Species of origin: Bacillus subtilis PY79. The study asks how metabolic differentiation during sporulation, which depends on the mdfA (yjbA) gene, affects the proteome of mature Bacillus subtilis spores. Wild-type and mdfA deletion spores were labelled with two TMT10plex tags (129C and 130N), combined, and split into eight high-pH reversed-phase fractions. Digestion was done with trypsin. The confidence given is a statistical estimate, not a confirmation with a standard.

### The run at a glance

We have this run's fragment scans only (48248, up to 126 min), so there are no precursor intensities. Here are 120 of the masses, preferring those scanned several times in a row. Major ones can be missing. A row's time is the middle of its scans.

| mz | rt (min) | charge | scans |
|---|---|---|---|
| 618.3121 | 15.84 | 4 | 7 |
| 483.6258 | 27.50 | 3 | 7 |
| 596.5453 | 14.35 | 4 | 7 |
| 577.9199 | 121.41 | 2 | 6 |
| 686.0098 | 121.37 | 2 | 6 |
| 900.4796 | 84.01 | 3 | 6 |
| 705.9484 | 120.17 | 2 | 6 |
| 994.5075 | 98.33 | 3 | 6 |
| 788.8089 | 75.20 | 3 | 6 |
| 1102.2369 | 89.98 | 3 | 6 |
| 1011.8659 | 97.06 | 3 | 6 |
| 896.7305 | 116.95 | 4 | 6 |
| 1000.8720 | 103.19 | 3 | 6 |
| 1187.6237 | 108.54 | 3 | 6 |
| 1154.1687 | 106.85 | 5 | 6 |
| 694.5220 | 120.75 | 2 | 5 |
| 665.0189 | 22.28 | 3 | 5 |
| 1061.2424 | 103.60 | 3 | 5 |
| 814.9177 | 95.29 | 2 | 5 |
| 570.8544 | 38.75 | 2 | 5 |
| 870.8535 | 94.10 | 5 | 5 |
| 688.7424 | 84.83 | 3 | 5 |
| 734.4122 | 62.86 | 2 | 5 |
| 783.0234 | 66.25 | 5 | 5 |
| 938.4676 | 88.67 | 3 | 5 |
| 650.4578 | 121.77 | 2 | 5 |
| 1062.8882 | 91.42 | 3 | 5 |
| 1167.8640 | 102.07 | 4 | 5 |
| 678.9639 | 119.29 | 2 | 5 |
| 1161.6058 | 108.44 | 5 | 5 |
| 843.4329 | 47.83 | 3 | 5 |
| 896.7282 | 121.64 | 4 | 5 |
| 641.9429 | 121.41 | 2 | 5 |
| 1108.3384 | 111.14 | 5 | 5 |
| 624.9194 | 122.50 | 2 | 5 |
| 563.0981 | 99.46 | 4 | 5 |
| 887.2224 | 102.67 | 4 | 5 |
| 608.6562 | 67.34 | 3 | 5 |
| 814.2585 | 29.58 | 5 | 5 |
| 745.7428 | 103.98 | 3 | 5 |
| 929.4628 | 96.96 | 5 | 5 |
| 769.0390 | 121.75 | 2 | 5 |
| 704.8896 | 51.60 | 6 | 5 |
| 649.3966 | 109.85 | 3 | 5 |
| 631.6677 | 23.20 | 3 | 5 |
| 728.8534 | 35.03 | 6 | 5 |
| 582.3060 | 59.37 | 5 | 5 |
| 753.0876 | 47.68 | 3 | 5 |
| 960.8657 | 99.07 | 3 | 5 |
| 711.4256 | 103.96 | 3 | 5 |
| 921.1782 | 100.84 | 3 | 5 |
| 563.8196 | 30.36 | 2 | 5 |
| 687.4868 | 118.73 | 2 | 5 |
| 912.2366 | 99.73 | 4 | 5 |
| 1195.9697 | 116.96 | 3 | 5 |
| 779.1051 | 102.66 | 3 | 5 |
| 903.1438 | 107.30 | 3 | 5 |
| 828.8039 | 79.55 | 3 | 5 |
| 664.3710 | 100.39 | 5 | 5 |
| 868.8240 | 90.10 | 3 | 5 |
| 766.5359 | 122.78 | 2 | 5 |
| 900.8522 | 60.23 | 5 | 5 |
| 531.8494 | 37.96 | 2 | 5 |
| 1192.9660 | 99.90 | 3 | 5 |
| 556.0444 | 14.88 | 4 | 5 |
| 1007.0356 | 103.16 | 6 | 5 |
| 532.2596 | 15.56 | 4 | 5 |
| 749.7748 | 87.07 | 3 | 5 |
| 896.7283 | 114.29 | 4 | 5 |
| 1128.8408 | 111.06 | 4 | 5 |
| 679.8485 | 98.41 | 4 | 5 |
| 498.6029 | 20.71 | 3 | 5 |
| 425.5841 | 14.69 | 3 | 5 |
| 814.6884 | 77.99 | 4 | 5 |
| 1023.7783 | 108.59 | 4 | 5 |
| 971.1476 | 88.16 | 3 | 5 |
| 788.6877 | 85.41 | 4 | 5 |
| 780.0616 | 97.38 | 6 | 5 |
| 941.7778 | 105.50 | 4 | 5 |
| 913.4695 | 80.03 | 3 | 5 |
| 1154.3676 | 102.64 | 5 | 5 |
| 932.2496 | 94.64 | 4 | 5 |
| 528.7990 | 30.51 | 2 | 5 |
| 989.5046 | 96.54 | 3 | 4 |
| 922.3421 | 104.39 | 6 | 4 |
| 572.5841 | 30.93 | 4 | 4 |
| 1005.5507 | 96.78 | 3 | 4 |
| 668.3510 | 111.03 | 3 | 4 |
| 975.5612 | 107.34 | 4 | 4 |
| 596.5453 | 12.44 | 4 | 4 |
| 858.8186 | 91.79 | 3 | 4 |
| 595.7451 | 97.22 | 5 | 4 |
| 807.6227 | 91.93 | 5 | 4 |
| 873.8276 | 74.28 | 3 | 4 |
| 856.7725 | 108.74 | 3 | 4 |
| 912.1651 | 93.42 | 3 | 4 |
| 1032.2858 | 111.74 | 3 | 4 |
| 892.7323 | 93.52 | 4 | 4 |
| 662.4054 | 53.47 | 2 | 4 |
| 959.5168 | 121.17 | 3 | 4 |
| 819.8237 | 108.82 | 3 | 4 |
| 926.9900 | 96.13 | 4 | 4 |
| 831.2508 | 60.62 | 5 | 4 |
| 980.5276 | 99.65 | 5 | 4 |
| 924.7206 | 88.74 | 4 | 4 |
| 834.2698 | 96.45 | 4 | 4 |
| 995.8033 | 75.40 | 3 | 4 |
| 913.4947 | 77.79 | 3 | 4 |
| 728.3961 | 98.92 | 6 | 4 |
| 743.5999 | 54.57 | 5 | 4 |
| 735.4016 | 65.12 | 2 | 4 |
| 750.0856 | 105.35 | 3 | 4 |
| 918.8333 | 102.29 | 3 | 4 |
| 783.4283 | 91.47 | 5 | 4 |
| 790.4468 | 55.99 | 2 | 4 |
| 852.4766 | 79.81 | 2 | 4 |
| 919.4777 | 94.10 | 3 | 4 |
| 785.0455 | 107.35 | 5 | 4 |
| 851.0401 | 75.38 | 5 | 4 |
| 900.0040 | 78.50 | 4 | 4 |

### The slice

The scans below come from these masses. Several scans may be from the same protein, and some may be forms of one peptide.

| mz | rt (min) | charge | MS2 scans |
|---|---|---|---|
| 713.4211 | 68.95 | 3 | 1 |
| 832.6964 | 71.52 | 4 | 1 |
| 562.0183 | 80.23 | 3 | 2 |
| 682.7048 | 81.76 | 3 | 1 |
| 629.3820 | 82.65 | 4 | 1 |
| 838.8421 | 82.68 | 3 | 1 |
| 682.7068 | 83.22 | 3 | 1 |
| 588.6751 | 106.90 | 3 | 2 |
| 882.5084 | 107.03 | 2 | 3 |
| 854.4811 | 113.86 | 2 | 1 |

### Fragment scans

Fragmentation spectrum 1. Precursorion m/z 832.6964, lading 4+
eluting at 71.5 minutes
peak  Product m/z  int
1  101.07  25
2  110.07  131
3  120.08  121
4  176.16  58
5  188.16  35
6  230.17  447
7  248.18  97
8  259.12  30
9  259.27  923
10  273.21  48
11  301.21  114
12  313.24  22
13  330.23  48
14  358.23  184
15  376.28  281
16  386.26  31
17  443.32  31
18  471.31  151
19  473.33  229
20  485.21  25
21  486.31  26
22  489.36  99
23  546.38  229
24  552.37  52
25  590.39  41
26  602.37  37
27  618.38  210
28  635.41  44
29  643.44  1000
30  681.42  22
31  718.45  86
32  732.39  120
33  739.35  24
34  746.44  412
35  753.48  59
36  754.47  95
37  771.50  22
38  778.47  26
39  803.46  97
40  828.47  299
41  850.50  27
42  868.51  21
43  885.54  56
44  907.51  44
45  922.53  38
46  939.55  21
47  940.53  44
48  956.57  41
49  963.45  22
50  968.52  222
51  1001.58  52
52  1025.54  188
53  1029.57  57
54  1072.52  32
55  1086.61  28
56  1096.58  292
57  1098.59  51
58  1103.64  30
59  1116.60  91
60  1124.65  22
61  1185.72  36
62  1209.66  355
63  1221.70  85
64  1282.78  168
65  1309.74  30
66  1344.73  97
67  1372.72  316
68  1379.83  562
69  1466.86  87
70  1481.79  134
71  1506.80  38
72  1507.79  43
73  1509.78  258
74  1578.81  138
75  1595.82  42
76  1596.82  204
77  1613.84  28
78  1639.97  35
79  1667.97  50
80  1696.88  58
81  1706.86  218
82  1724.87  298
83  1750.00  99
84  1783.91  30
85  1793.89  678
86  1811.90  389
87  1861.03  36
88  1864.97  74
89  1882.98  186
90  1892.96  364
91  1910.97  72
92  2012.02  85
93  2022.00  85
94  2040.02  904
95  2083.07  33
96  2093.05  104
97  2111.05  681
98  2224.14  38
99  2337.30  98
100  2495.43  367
Rank 1: [TMT6plex]-APYGGGVHGALYHSQSVEAIFANQPGLK[TMT6plex] picked at isotope +1
ID confidence: secure
Close rivals: none
Fragment annotation: 101.07 is immonium Q; 110.07 is immonium H; 120.08 is immonium F; 230.17 is intact tag; 273.21 is a1+; 301.21 is b1+; 376.28 is y1+; 489.36 is y2+; 546.38 is y3+; 643.44 is y4+; 732.39 is b6+; 754.47 is y5-NH3+; 771.50 is y5+; 868.51 is y6-NH3+; 885.54 is y6+; 939.55 is y7-NH3+; 956.57 is y7+; 968.52 is b8+; 1025.54 is b9+; 1086.61 is y8-NH3+; 1096.58 is b10+; 1103.64 is y8+; 1209.66 is b11+; 1344.73 is a12+; 1372.72 is b12+; 1481.79 is a13+; 1509.78 is b13+; 1578.81 is b14-H2O+; 1596.82 is b14+; 1696.88 is a15+; 1706.86 is b15-H2O+; 1724.87 is b15+; 1783.91 is a16+; 1793.89 is b16-H2O+; 1811.90 is b16+; 1882.98 is a17+; 1892.96 is b17-H2O+; 1910.97 is b17+; 2012.02 is a18+; 2022.00 is b18-H2O+; 2040.02 is b18+; 2083.07 is a19+; 2093.05 is b19-H2O+; 2111.05 is b19+; 2224.14 is b20+

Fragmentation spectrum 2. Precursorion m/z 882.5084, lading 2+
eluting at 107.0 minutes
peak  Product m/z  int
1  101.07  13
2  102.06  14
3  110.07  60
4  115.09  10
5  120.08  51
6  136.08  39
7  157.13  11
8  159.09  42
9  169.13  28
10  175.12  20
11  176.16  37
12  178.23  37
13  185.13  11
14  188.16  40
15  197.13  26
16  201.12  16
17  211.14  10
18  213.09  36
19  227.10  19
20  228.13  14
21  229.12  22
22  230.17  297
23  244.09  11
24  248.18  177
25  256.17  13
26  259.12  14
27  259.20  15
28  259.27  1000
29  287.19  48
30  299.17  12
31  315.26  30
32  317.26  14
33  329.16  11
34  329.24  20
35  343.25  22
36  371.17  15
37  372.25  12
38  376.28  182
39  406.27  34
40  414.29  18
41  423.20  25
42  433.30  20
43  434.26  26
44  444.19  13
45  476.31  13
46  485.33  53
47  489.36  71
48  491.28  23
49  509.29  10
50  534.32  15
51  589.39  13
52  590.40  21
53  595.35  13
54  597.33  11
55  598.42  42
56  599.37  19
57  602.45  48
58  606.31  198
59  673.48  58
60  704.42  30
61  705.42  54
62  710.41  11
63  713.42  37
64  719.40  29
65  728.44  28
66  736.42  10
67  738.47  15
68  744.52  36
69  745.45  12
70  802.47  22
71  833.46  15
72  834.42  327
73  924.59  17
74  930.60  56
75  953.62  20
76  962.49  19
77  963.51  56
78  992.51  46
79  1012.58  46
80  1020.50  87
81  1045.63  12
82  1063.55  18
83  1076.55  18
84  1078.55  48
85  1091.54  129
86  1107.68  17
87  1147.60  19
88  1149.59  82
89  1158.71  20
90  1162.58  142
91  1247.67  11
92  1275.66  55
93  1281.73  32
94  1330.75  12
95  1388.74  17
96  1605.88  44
Rank 1: [TMT6plex]-GFGDLDWAALIK[TMT6plex]
ID confidence: secure
Close rivals: none
Fragment annotation: 120.08 is immonium F; 159.09 is immonium W; 230.17 is intact tag; 256.17 is int AAL; 259.20 is a1+; 287.19 is b1+; 329.16 is int WAA; 376.28 is y1+; 406.27 is a2+; 434.26 is b2+; 444.19 is int DWAA; 489.36 is y2+; 491.28 is b3+; 602.45 is y3+; 606.31 is b4+; 673.48 is y4+; 719.40 is b5+; 744.52 is y5+; 834.42 is b6+; 930.60 is y6+; 992.51 is a7+; 1020.50 is b7+; 1045.63 is y7+; 1063.55 is a8+; 1091.54 is b8+; 1158.71 is y8+; 1162.58 is b9+; 1247.67 is a10+; 1275.66 is b10+; 1330.75 is y10+; 1388.74 is b11+

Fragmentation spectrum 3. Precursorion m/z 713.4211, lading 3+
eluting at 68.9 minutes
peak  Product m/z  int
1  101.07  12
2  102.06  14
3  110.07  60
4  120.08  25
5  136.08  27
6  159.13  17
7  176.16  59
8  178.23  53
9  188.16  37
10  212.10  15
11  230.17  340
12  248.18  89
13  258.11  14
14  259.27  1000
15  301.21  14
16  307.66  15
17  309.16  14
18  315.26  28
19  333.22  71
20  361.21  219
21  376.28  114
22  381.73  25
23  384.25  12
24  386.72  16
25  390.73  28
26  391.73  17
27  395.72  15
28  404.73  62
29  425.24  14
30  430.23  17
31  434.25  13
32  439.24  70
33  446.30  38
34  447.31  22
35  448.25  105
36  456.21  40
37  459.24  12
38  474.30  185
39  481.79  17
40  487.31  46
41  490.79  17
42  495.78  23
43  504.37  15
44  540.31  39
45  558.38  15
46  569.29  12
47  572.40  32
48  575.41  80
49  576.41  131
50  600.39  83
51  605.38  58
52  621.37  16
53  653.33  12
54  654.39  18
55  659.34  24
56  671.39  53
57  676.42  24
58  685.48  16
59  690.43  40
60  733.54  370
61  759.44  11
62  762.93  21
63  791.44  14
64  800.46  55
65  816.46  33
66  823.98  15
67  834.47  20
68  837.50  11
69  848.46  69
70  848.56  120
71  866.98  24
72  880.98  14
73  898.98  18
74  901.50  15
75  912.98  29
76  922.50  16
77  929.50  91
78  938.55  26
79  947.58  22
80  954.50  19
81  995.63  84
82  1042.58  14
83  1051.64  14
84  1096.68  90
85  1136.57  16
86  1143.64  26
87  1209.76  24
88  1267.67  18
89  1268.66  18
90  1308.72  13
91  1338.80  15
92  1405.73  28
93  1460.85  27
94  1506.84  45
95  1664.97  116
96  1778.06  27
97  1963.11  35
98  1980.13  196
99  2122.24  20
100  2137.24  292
Rank 1: [TMT6plex]-MLPTQEITFNK[TMT6plex]K[TMT6plex] picked at isotope +1
ID confidence: uncertain
Close rivals: [TMT6plex]-MTPEQLAEYLK[TMT6plex]K[TMT6plex] [outside chance]
Fragment annotation, assuming the first: 101.07 is immonium Q; 102.06 is immonium E; 120.08 is immonium F; 230.17 is intact tag; 333.22 is a1+; 361.21 is b1+; 376.28 is y1+; 446.30 is a2+; 456.21 is int PTQE; 474.30 is b2+; 569.29 is int PTQEI; 654.39 is b4-H2O+; 733.54 is y2+; 800.46 is b5+; 823.98 is y10-NH3++; 901.50 is a6+; 929.50 is b6+; 1042.58 is b7+; 1143.64 is b8+

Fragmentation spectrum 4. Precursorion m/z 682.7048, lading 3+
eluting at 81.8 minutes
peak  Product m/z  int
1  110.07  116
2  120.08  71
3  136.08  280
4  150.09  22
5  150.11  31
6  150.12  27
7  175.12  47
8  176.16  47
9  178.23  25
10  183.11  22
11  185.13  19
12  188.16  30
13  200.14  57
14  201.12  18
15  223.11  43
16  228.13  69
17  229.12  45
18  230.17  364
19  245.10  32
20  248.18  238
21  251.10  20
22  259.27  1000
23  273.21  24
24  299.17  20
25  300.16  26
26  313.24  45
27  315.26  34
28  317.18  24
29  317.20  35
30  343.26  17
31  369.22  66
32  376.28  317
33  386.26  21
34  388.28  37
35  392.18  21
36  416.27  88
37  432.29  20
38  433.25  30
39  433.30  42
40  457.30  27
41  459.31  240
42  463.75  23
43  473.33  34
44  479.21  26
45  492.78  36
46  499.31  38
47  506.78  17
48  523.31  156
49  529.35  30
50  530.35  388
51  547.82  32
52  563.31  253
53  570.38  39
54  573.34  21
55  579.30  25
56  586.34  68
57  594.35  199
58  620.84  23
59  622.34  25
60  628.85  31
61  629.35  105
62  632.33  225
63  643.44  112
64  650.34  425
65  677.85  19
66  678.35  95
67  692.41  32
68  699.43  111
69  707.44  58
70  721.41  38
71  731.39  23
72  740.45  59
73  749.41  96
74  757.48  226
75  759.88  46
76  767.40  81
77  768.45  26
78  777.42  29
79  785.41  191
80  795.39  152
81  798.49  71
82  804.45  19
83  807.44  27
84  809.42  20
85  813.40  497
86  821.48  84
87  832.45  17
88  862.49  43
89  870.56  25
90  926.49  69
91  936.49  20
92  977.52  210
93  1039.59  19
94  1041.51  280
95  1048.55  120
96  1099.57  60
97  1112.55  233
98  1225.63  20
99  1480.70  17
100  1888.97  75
Rank 1: [TMT6plex]-SVM[Oxidation]SYIDAINLAM[Oxidation]K[TMT6plex]
ID confidence: secure
Close rivals: none
Fragment annotation: 136.08 is immonium Y; 230.17 is intact tag; 299.17 is int AIN; 300.16 is int IDA; 317.20 is b1+; 376.28 is y1+; 388.28 is a2+; 392.18 is int YID; 416.27 is b2+; 459.31 is y2-CH4SO+; 479.21 is int SYID; 499.31 is b3-CH4SO+; 523.31 is y2+; 530.35 is y3-CH4SO+; 563.31 is b3+; 586.34 is b4-CH4SO+; 594.35 is y3+; 622.34 is a4+; 632.33 is b4-H2O+; 643.44 is y4-CH4SO+; 650.34 is b4+; 707.44 is y4+; 749.41 is b5-CH4SO+; 757.48 is y5-CH4SO+; 785.41 is a5+; 795.39 is b5-H2O+; 804.45 is y5-NH3+; 813.40 is b5+; 821.48 is y5+; 862.49 is b6-CH4SO+; 870.56 is y6-CH4SO+; 926.49 is b6+; 977.52 is b7-CH4SO+; 1041.51 is b7+; 1048.55 is b8-CH4SO+; 1112.55 is b8+; 1225.63 is b9+

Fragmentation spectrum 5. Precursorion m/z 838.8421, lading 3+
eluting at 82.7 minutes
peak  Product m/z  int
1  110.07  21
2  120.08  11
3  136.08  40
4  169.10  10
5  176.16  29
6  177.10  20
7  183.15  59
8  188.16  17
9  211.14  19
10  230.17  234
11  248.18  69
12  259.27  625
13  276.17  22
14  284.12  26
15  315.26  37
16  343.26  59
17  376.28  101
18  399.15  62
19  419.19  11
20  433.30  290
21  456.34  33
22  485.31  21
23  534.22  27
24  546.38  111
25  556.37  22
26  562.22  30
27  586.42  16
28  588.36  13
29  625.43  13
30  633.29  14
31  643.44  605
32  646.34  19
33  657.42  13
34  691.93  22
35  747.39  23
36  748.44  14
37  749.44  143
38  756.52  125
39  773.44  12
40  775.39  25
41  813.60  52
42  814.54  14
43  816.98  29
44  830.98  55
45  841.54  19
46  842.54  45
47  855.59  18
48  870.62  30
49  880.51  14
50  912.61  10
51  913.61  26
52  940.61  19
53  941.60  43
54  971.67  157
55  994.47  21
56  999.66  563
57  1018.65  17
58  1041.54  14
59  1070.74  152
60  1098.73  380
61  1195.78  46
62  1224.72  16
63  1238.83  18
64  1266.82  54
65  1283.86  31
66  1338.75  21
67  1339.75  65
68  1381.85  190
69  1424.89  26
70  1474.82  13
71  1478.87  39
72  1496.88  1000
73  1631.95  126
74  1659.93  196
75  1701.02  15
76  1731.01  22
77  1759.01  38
Rank 1: [TMT6plex]-LIK[TMT6plex]GEVPADDYVLPIGK[TMT6plex]
ID confidence: secure
Close rivals: none
Fragment annotation: 136.08 is immonium Y; 169.10 is int PA; 183.15 is int LP-CO; 211.14 is int LP; 230.17 is intact tag; 284.12 is int PAD; 315.26 is a1+; 343.26 is b1+; 376.28 is y1+; 399.15 is int PADD; 433.30 is y2+; 456.34 is b2+; 546.38 is y3+; 562.22 is int PADDY; 625.43 is y4-H2O+; 643.44 is y4+; 657.42 is int IK[TMT6plex]GE; 756.52 is y5+; 813.60 is b3+; 855.59 is y6+; 870.62 is b4+; 971.67 is a5+; 999.66 is b5+; 1018.65 is y7+; 1070.74 is a6+; 1098.73 is b6+; 1195.78 is b7+; 1238.83 is a8+; 1266.82 is b8+; 1381.85 is b9+; 1478.87 is b10-H2O+; 1496.88 is b10+; 1631.95 is a11+; 1659.93 is b11+; 1731.01 is a12+; 1759.01 is b12+

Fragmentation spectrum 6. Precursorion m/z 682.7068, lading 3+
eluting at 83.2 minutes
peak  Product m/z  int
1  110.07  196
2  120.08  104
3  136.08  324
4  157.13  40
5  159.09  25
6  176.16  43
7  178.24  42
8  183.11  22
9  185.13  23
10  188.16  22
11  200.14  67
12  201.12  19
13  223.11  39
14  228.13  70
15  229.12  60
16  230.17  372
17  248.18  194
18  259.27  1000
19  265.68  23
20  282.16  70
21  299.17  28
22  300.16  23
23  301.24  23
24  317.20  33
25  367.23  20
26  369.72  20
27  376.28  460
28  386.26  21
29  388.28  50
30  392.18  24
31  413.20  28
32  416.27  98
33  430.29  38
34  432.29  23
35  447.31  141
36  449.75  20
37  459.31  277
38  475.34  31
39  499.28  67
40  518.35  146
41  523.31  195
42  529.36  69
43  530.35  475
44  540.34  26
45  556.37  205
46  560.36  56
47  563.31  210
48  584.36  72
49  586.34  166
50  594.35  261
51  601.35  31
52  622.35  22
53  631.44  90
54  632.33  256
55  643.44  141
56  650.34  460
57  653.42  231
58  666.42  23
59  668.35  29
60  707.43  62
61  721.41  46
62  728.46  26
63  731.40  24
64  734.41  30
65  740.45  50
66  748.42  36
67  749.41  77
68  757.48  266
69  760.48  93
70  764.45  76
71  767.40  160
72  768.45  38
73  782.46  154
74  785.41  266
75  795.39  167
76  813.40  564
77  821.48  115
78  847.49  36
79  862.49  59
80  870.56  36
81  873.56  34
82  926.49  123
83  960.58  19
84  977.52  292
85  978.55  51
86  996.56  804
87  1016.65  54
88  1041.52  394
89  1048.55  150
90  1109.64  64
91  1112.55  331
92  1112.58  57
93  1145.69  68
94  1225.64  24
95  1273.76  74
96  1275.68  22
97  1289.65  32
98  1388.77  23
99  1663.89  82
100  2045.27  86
The same precursor as scan 4. Recurring here: scan 4's b7+, b8+, b9+, y1+, y2+, y3+, y4+ and y5+.
Rank 1: [TMT6plex]-SVM[Oxidation]SYIDAINLAM[Oxidation]K[TMT6plex]
ID confidence: secure
Close rivals: none
Fragment annotation: 136.08 is immonium Y; 230.17 is intact tag; 299.17 is int AIN; 300.16 is int IDA; 317.20 is b1+; 376.28 is y1+; 388.28 is a2+; 392.18 is int YID; 416.27 is b2+; 459.31 is y2-CH4SO+; 523.31 is y2+; 530.35 is y3-CH4SO+; 563.31 is b3+; 586.34 is b4-CH4SO+; 594.35 is y3+; 622.35 is a4+; 632.33 is b4-H2O+; 643.44 is y4-CH4SO+; 650.34 is b4+; 707.43 is y4+; 749.41 is b5-CH4SO+; 757.48 is y5-CH4SO+; 785.41 is a5+; 795.39 is b5-H2O+; 813.40 is b5+; 821.48 is y5+; 862.49 is b6-CH4SO+; 870.56 is y6-CH4SO+; 926.49 is b6+; 977.52 is b7-CH4SO+; 1041.52 is b7+; 1048.55 is b8-CH4SO+; 1112.55 is b8+; 1225.64 is b9+; 1275.68 is b10-CH4SO+; 1388.77 is b11-CH4SO+

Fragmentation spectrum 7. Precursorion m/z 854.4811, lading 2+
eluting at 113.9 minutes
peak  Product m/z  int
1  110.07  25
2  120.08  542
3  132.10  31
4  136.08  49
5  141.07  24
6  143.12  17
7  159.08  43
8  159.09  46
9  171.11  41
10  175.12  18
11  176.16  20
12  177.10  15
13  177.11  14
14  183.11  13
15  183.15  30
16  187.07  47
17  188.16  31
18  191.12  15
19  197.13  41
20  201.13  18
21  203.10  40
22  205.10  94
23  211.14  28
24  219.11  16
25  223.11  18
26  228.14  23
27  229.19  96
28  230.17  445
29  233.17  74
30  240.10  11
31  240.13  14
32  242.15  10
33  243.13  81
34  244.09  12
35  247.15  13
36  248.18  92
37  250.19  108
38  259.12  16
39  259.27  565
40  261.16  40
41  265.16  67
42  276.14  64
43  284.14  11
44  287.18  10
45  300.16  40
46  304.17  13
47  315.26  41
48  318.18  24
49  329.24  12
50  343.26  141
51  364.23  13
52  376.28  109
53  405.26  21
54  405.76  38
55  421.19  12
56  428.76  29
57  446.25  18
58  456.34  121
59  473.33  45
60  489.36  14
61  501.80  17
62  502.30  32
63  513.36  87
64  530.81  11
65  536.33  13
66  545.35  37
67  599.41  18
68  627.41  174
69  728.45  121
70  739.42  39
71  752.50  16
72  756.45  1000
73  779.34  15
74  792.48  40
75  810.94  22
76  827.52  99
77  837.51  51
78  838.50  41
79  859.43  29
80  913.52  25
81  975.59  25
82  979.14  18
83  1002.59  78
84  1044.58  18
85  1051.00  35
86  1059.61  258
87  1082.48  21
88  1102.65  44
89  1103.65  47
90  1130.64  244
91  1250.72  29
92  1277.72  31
Rank 1: [TMT6plex]-LLGNEVFGAFLGEL
ID confidence: secure
Close rivals: none
Fragment annotation: 120.08 is immonium F; 132.10 is y1+; 143.12 is int LG-CO; 159.08 is int GE-CO; 171.11 is int LG; 177.10 is int FG-CO; 187.07 is int GE; 191.12 is int AF-CO; 205.10 is int FG; 219.11 is int AF; 230.17 is intact tag; 233.17 is int FL-CO; 243.13 is y2-H2O+; 244.09 is int NE; 247.15 is int VF; 261.16 is int FL; 276.14 is int FGA; 300.16 is y3-H2O+; 304.17 is int VFG; 315.26 is a1+; 318.18 is int FLG; 343.26 is b1+; 456.34 is b2+; 513.36 is b3+; 599.41 is a4+; 627.41 is b4+; 728.45 is a5+; 739.42 is b5-NH3+; 756.45 is b5+; 837.51 is b6-H2O+; 1002.59 is b7+; 1059.61 is b8+; 1102.65 is a9+; 1103.65 is a9+ isotope; 1130.64 is b9+; 1277.72 is b10+

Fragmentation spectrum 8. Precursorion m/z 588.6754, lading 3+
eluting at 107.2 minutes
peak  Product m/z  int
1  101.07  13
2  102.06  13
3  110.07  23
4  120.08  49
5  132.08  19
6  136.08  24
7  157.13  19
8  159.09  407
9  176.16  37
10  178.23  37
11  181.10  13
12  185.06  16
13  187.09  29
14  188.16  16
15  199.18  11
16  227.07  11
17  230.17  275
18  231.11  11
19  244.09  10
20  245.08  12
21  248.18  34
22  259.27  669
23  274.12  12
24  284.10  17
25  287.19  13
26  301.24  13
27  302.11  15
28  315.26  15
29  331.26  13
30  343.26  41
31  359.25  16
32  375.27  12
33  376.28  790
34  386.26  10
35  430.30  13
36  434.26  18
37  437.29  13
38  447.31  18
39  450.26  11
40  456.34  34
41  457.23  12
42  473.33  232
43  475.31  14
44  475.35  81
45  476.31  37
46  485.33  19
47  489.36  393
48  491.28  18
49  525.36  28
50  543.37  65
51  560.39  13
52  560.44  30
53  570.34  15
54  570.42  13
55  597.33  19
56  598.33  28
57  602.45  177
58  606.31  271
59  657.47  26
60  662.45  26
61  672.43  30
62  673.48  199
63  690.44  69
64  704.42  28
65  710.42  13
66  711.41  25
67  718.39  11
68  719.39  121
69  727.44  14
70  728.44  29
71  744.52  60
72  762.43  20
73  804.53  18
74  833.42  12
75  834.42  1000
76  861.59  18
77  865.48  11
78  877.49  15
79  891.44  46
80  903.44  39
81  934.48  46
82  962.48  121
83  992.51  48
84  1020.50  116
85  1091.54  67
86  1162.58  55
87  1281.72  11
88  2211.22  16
Same neutral mass as scan 2, at another charge and at about the same time. Shared peaks include that scan's b7+, b8+, b9+, y1+, y2+, y3+, y4+ and y5+.
Rank 1: [TMT6plex]-GFGDLDWAALIK[TMT6plex]
ID confidence: secure
Close rivals: none
Fragment annotation: 120.08 is immonium F; 159.09 is immonium W; 230.17 is intact tag; 274.12 is int DW-CO; 287.19 is b1+; 302.11 is int DW; 359.25 is y1-NH3+; 376.28 is y1+; 434.26 is b2+; 489.36 is y2+; 491.28 is b3+; 602.45 is y3+; 606.31 is b4+; 673.48 is y4+; 719.39 is b5+; 744.52 is y5+; 834.42 is b6+; 992.51 is a7+; 1020.50 is b7+; 1091.54 is b8+; 1162.58 is b9+

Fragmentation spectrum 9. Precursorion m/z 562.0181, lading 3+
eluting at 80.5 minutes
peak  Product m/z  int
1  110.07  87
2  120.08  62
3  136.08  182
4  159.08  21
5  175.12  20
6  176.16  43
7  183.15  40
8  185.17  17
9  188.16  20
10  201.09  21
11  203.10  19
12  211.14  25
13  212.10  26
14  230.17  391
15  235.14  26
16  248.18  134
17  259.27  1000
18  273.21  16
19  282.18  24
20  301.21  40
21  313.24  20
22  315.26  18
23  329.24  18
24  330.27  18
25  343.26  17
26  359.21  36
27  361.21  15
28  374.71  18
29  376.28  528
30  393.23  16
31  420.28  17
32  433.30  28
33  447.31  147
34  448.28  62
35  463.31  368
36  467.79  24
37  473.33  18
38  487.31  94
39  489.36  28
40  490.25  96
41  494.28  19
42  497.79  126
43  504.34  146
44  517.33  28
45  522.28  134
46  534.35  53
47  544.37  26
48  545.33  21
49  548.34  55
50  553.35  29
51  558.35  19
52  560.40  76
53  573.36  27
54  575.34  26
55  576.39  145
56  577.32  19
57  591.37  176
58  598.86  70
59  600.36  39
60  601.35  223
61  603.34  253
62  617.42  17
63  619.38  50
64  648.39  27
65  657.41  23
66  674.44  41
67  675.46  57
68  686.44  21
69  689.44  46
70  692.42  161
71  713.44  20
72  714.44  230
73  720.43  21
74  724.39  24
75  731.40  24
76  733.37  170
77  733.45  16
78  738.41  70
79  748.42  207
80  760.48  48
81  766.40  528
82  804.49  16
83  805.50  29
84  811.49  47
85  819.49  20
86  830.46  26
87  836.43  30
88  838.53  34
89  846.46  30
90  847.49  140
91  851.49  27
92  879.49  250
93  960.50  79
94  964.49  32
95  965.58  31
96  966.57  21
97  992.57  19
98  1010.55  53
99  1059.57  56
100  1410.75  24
Rank 1: [TMT6plex]-VSANLPLAELAK[TMT6plex]
ID confidence: secure
Close rivals: none
Fragment annotation: 230.17 is intact tag; 329.24 is b1+; 376.28 is y1+; 447.31 is y2+; 487.31 is b3+; 560.40 is y3+; 573.36 is a4+; 601.35 is b4+; 686.44 is a5+; 689.44 is y4+; 714.44 is b5+; 760.48 is y5+; 811.49 is b6+

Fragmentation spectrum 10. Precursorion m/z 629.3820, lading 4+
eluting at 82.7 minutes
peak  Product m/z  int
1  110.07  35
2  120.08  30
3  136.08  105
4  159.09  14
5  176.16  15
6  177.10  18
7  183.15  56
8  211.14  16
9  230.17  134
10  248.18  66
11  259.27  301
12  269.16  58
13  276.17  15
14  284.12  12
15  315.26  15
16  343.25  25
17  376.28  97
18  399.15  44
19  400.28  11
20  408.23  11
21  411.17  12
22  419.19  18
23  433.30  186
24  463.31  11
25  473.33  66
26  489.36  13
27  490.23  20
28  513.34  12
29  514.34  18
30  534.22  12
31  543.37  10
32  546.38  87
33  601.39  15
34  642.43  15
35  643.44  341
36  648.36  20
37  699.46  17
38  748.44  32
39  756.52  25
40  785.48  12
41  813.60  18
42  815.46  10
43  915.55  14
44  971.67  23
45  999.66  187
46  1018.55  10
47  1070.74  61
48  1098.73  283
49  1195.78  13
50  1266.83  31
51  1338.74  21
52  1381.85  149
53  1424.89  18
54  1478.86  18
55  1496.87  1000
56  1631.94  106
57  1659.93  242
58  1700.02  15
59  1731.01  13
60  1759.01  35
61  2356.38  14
Same neutral mass as scan 5, in a different charge state and at about the same time. Recurring here: that scan's b10+, b11+, b12+, y1+, y2+, y3+, y4+ and y5+.
Rank 1: [TMT6plex]-LIK[TMT6plex]GEVPADDYVLPIGK[TMT6plex]
ID confidence: secure
Close rivals: none
Fragment annotation: 136.08 is immonium Y; 183.15 is int LP-CO; 211.14 is int LP; 230.17 is intact tag; 284.12 is int PAD; 315.26 is a1+; 343.25 is b1+; 376.28 is y1+; 399.15 is int PADD; 433.30 is y2+; 546.38 is y3+; 643.44 is y4+; 756.52 is y5+; 813.60 is b3+; 971.67 is a5+; 999.66 is b5+; 1070.74 is a6+; 1098.73 is b6+; 1195.78 is b7+; 1266.83 is b8+; 1381.85 is b9+; 1478.86 is b10-H2O+; 1496.87 is b10+; 1631.94 is a11+; 1659.93 is b11+; 1731.01 is a12+; 1759.01 is b12+

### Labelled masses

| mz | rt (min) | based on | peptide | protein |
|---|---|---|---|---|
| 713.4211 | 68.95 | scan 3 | [TMT6plex]-MLPTQEITFNK[TMT6plex]K[TMT6plex] picked at isotope +1 (only a guess) | ydcC, if the peptide is right |
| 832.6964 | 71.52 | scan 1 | [TMT6plex]-APYGGGVHGALYHSQSVEAIFANQPGLK[TMT6plex] picked at isotope +1 | bfmBAB |
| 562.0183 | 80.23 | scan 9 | [TMT6plex]-VSANLPLAELAK[TMT6plex] | yfjR |
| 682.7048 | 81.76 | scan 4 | [TMT6plex]-SVM[Oxidation]SYIDAINLAM[Oxidation]K[TMT6plex] | bfmBAB |
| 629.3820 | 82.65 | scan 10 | [TMT6plex]-LIK[TMT6plex]GEVPADDYVLPIGK[TMT6plex] | bfmBAB |
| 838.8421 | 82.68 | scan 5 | [TMT6plex]-LIK[TMT6plex]GEVPADDYVLPIGK[TMT6plex] | bfmBAB |
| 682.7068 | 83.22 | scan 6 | [TMT6plex]-SVM[Oxidation]SYIDAINLAM[Oxidation]K[TMT6plex] | bfmBAB |
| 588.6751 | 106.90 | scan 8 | [TMT6plex]-GFGDLDWAALIK[TMT6plex] | yfjR |
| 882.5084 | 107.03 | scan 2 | [TMT6plex]-GFGDLDWAALIK[TMT6plex] | yfjR |
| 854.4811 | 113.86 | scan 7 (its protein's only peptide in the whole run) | [TMT6plex]-LLGNEVFGAFLGEL | hemW (rests on one peptide) |

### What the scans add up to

- Scans 1, 4, 5, 6 and 10: 3 peptides of 2-oxoisovalerate dehydrogenase subunit beta (bfmBAB, P37941). These scans cover residues 2-15, 117-144 and 179-195 of its 327 residues.
- Scans 2, 8 and 9: 2 peptides of Uncharacterized oxidoreductase YfjR (yfjR, O34969). These scans cover residues 251-262 and 272-283 of its 286 residues.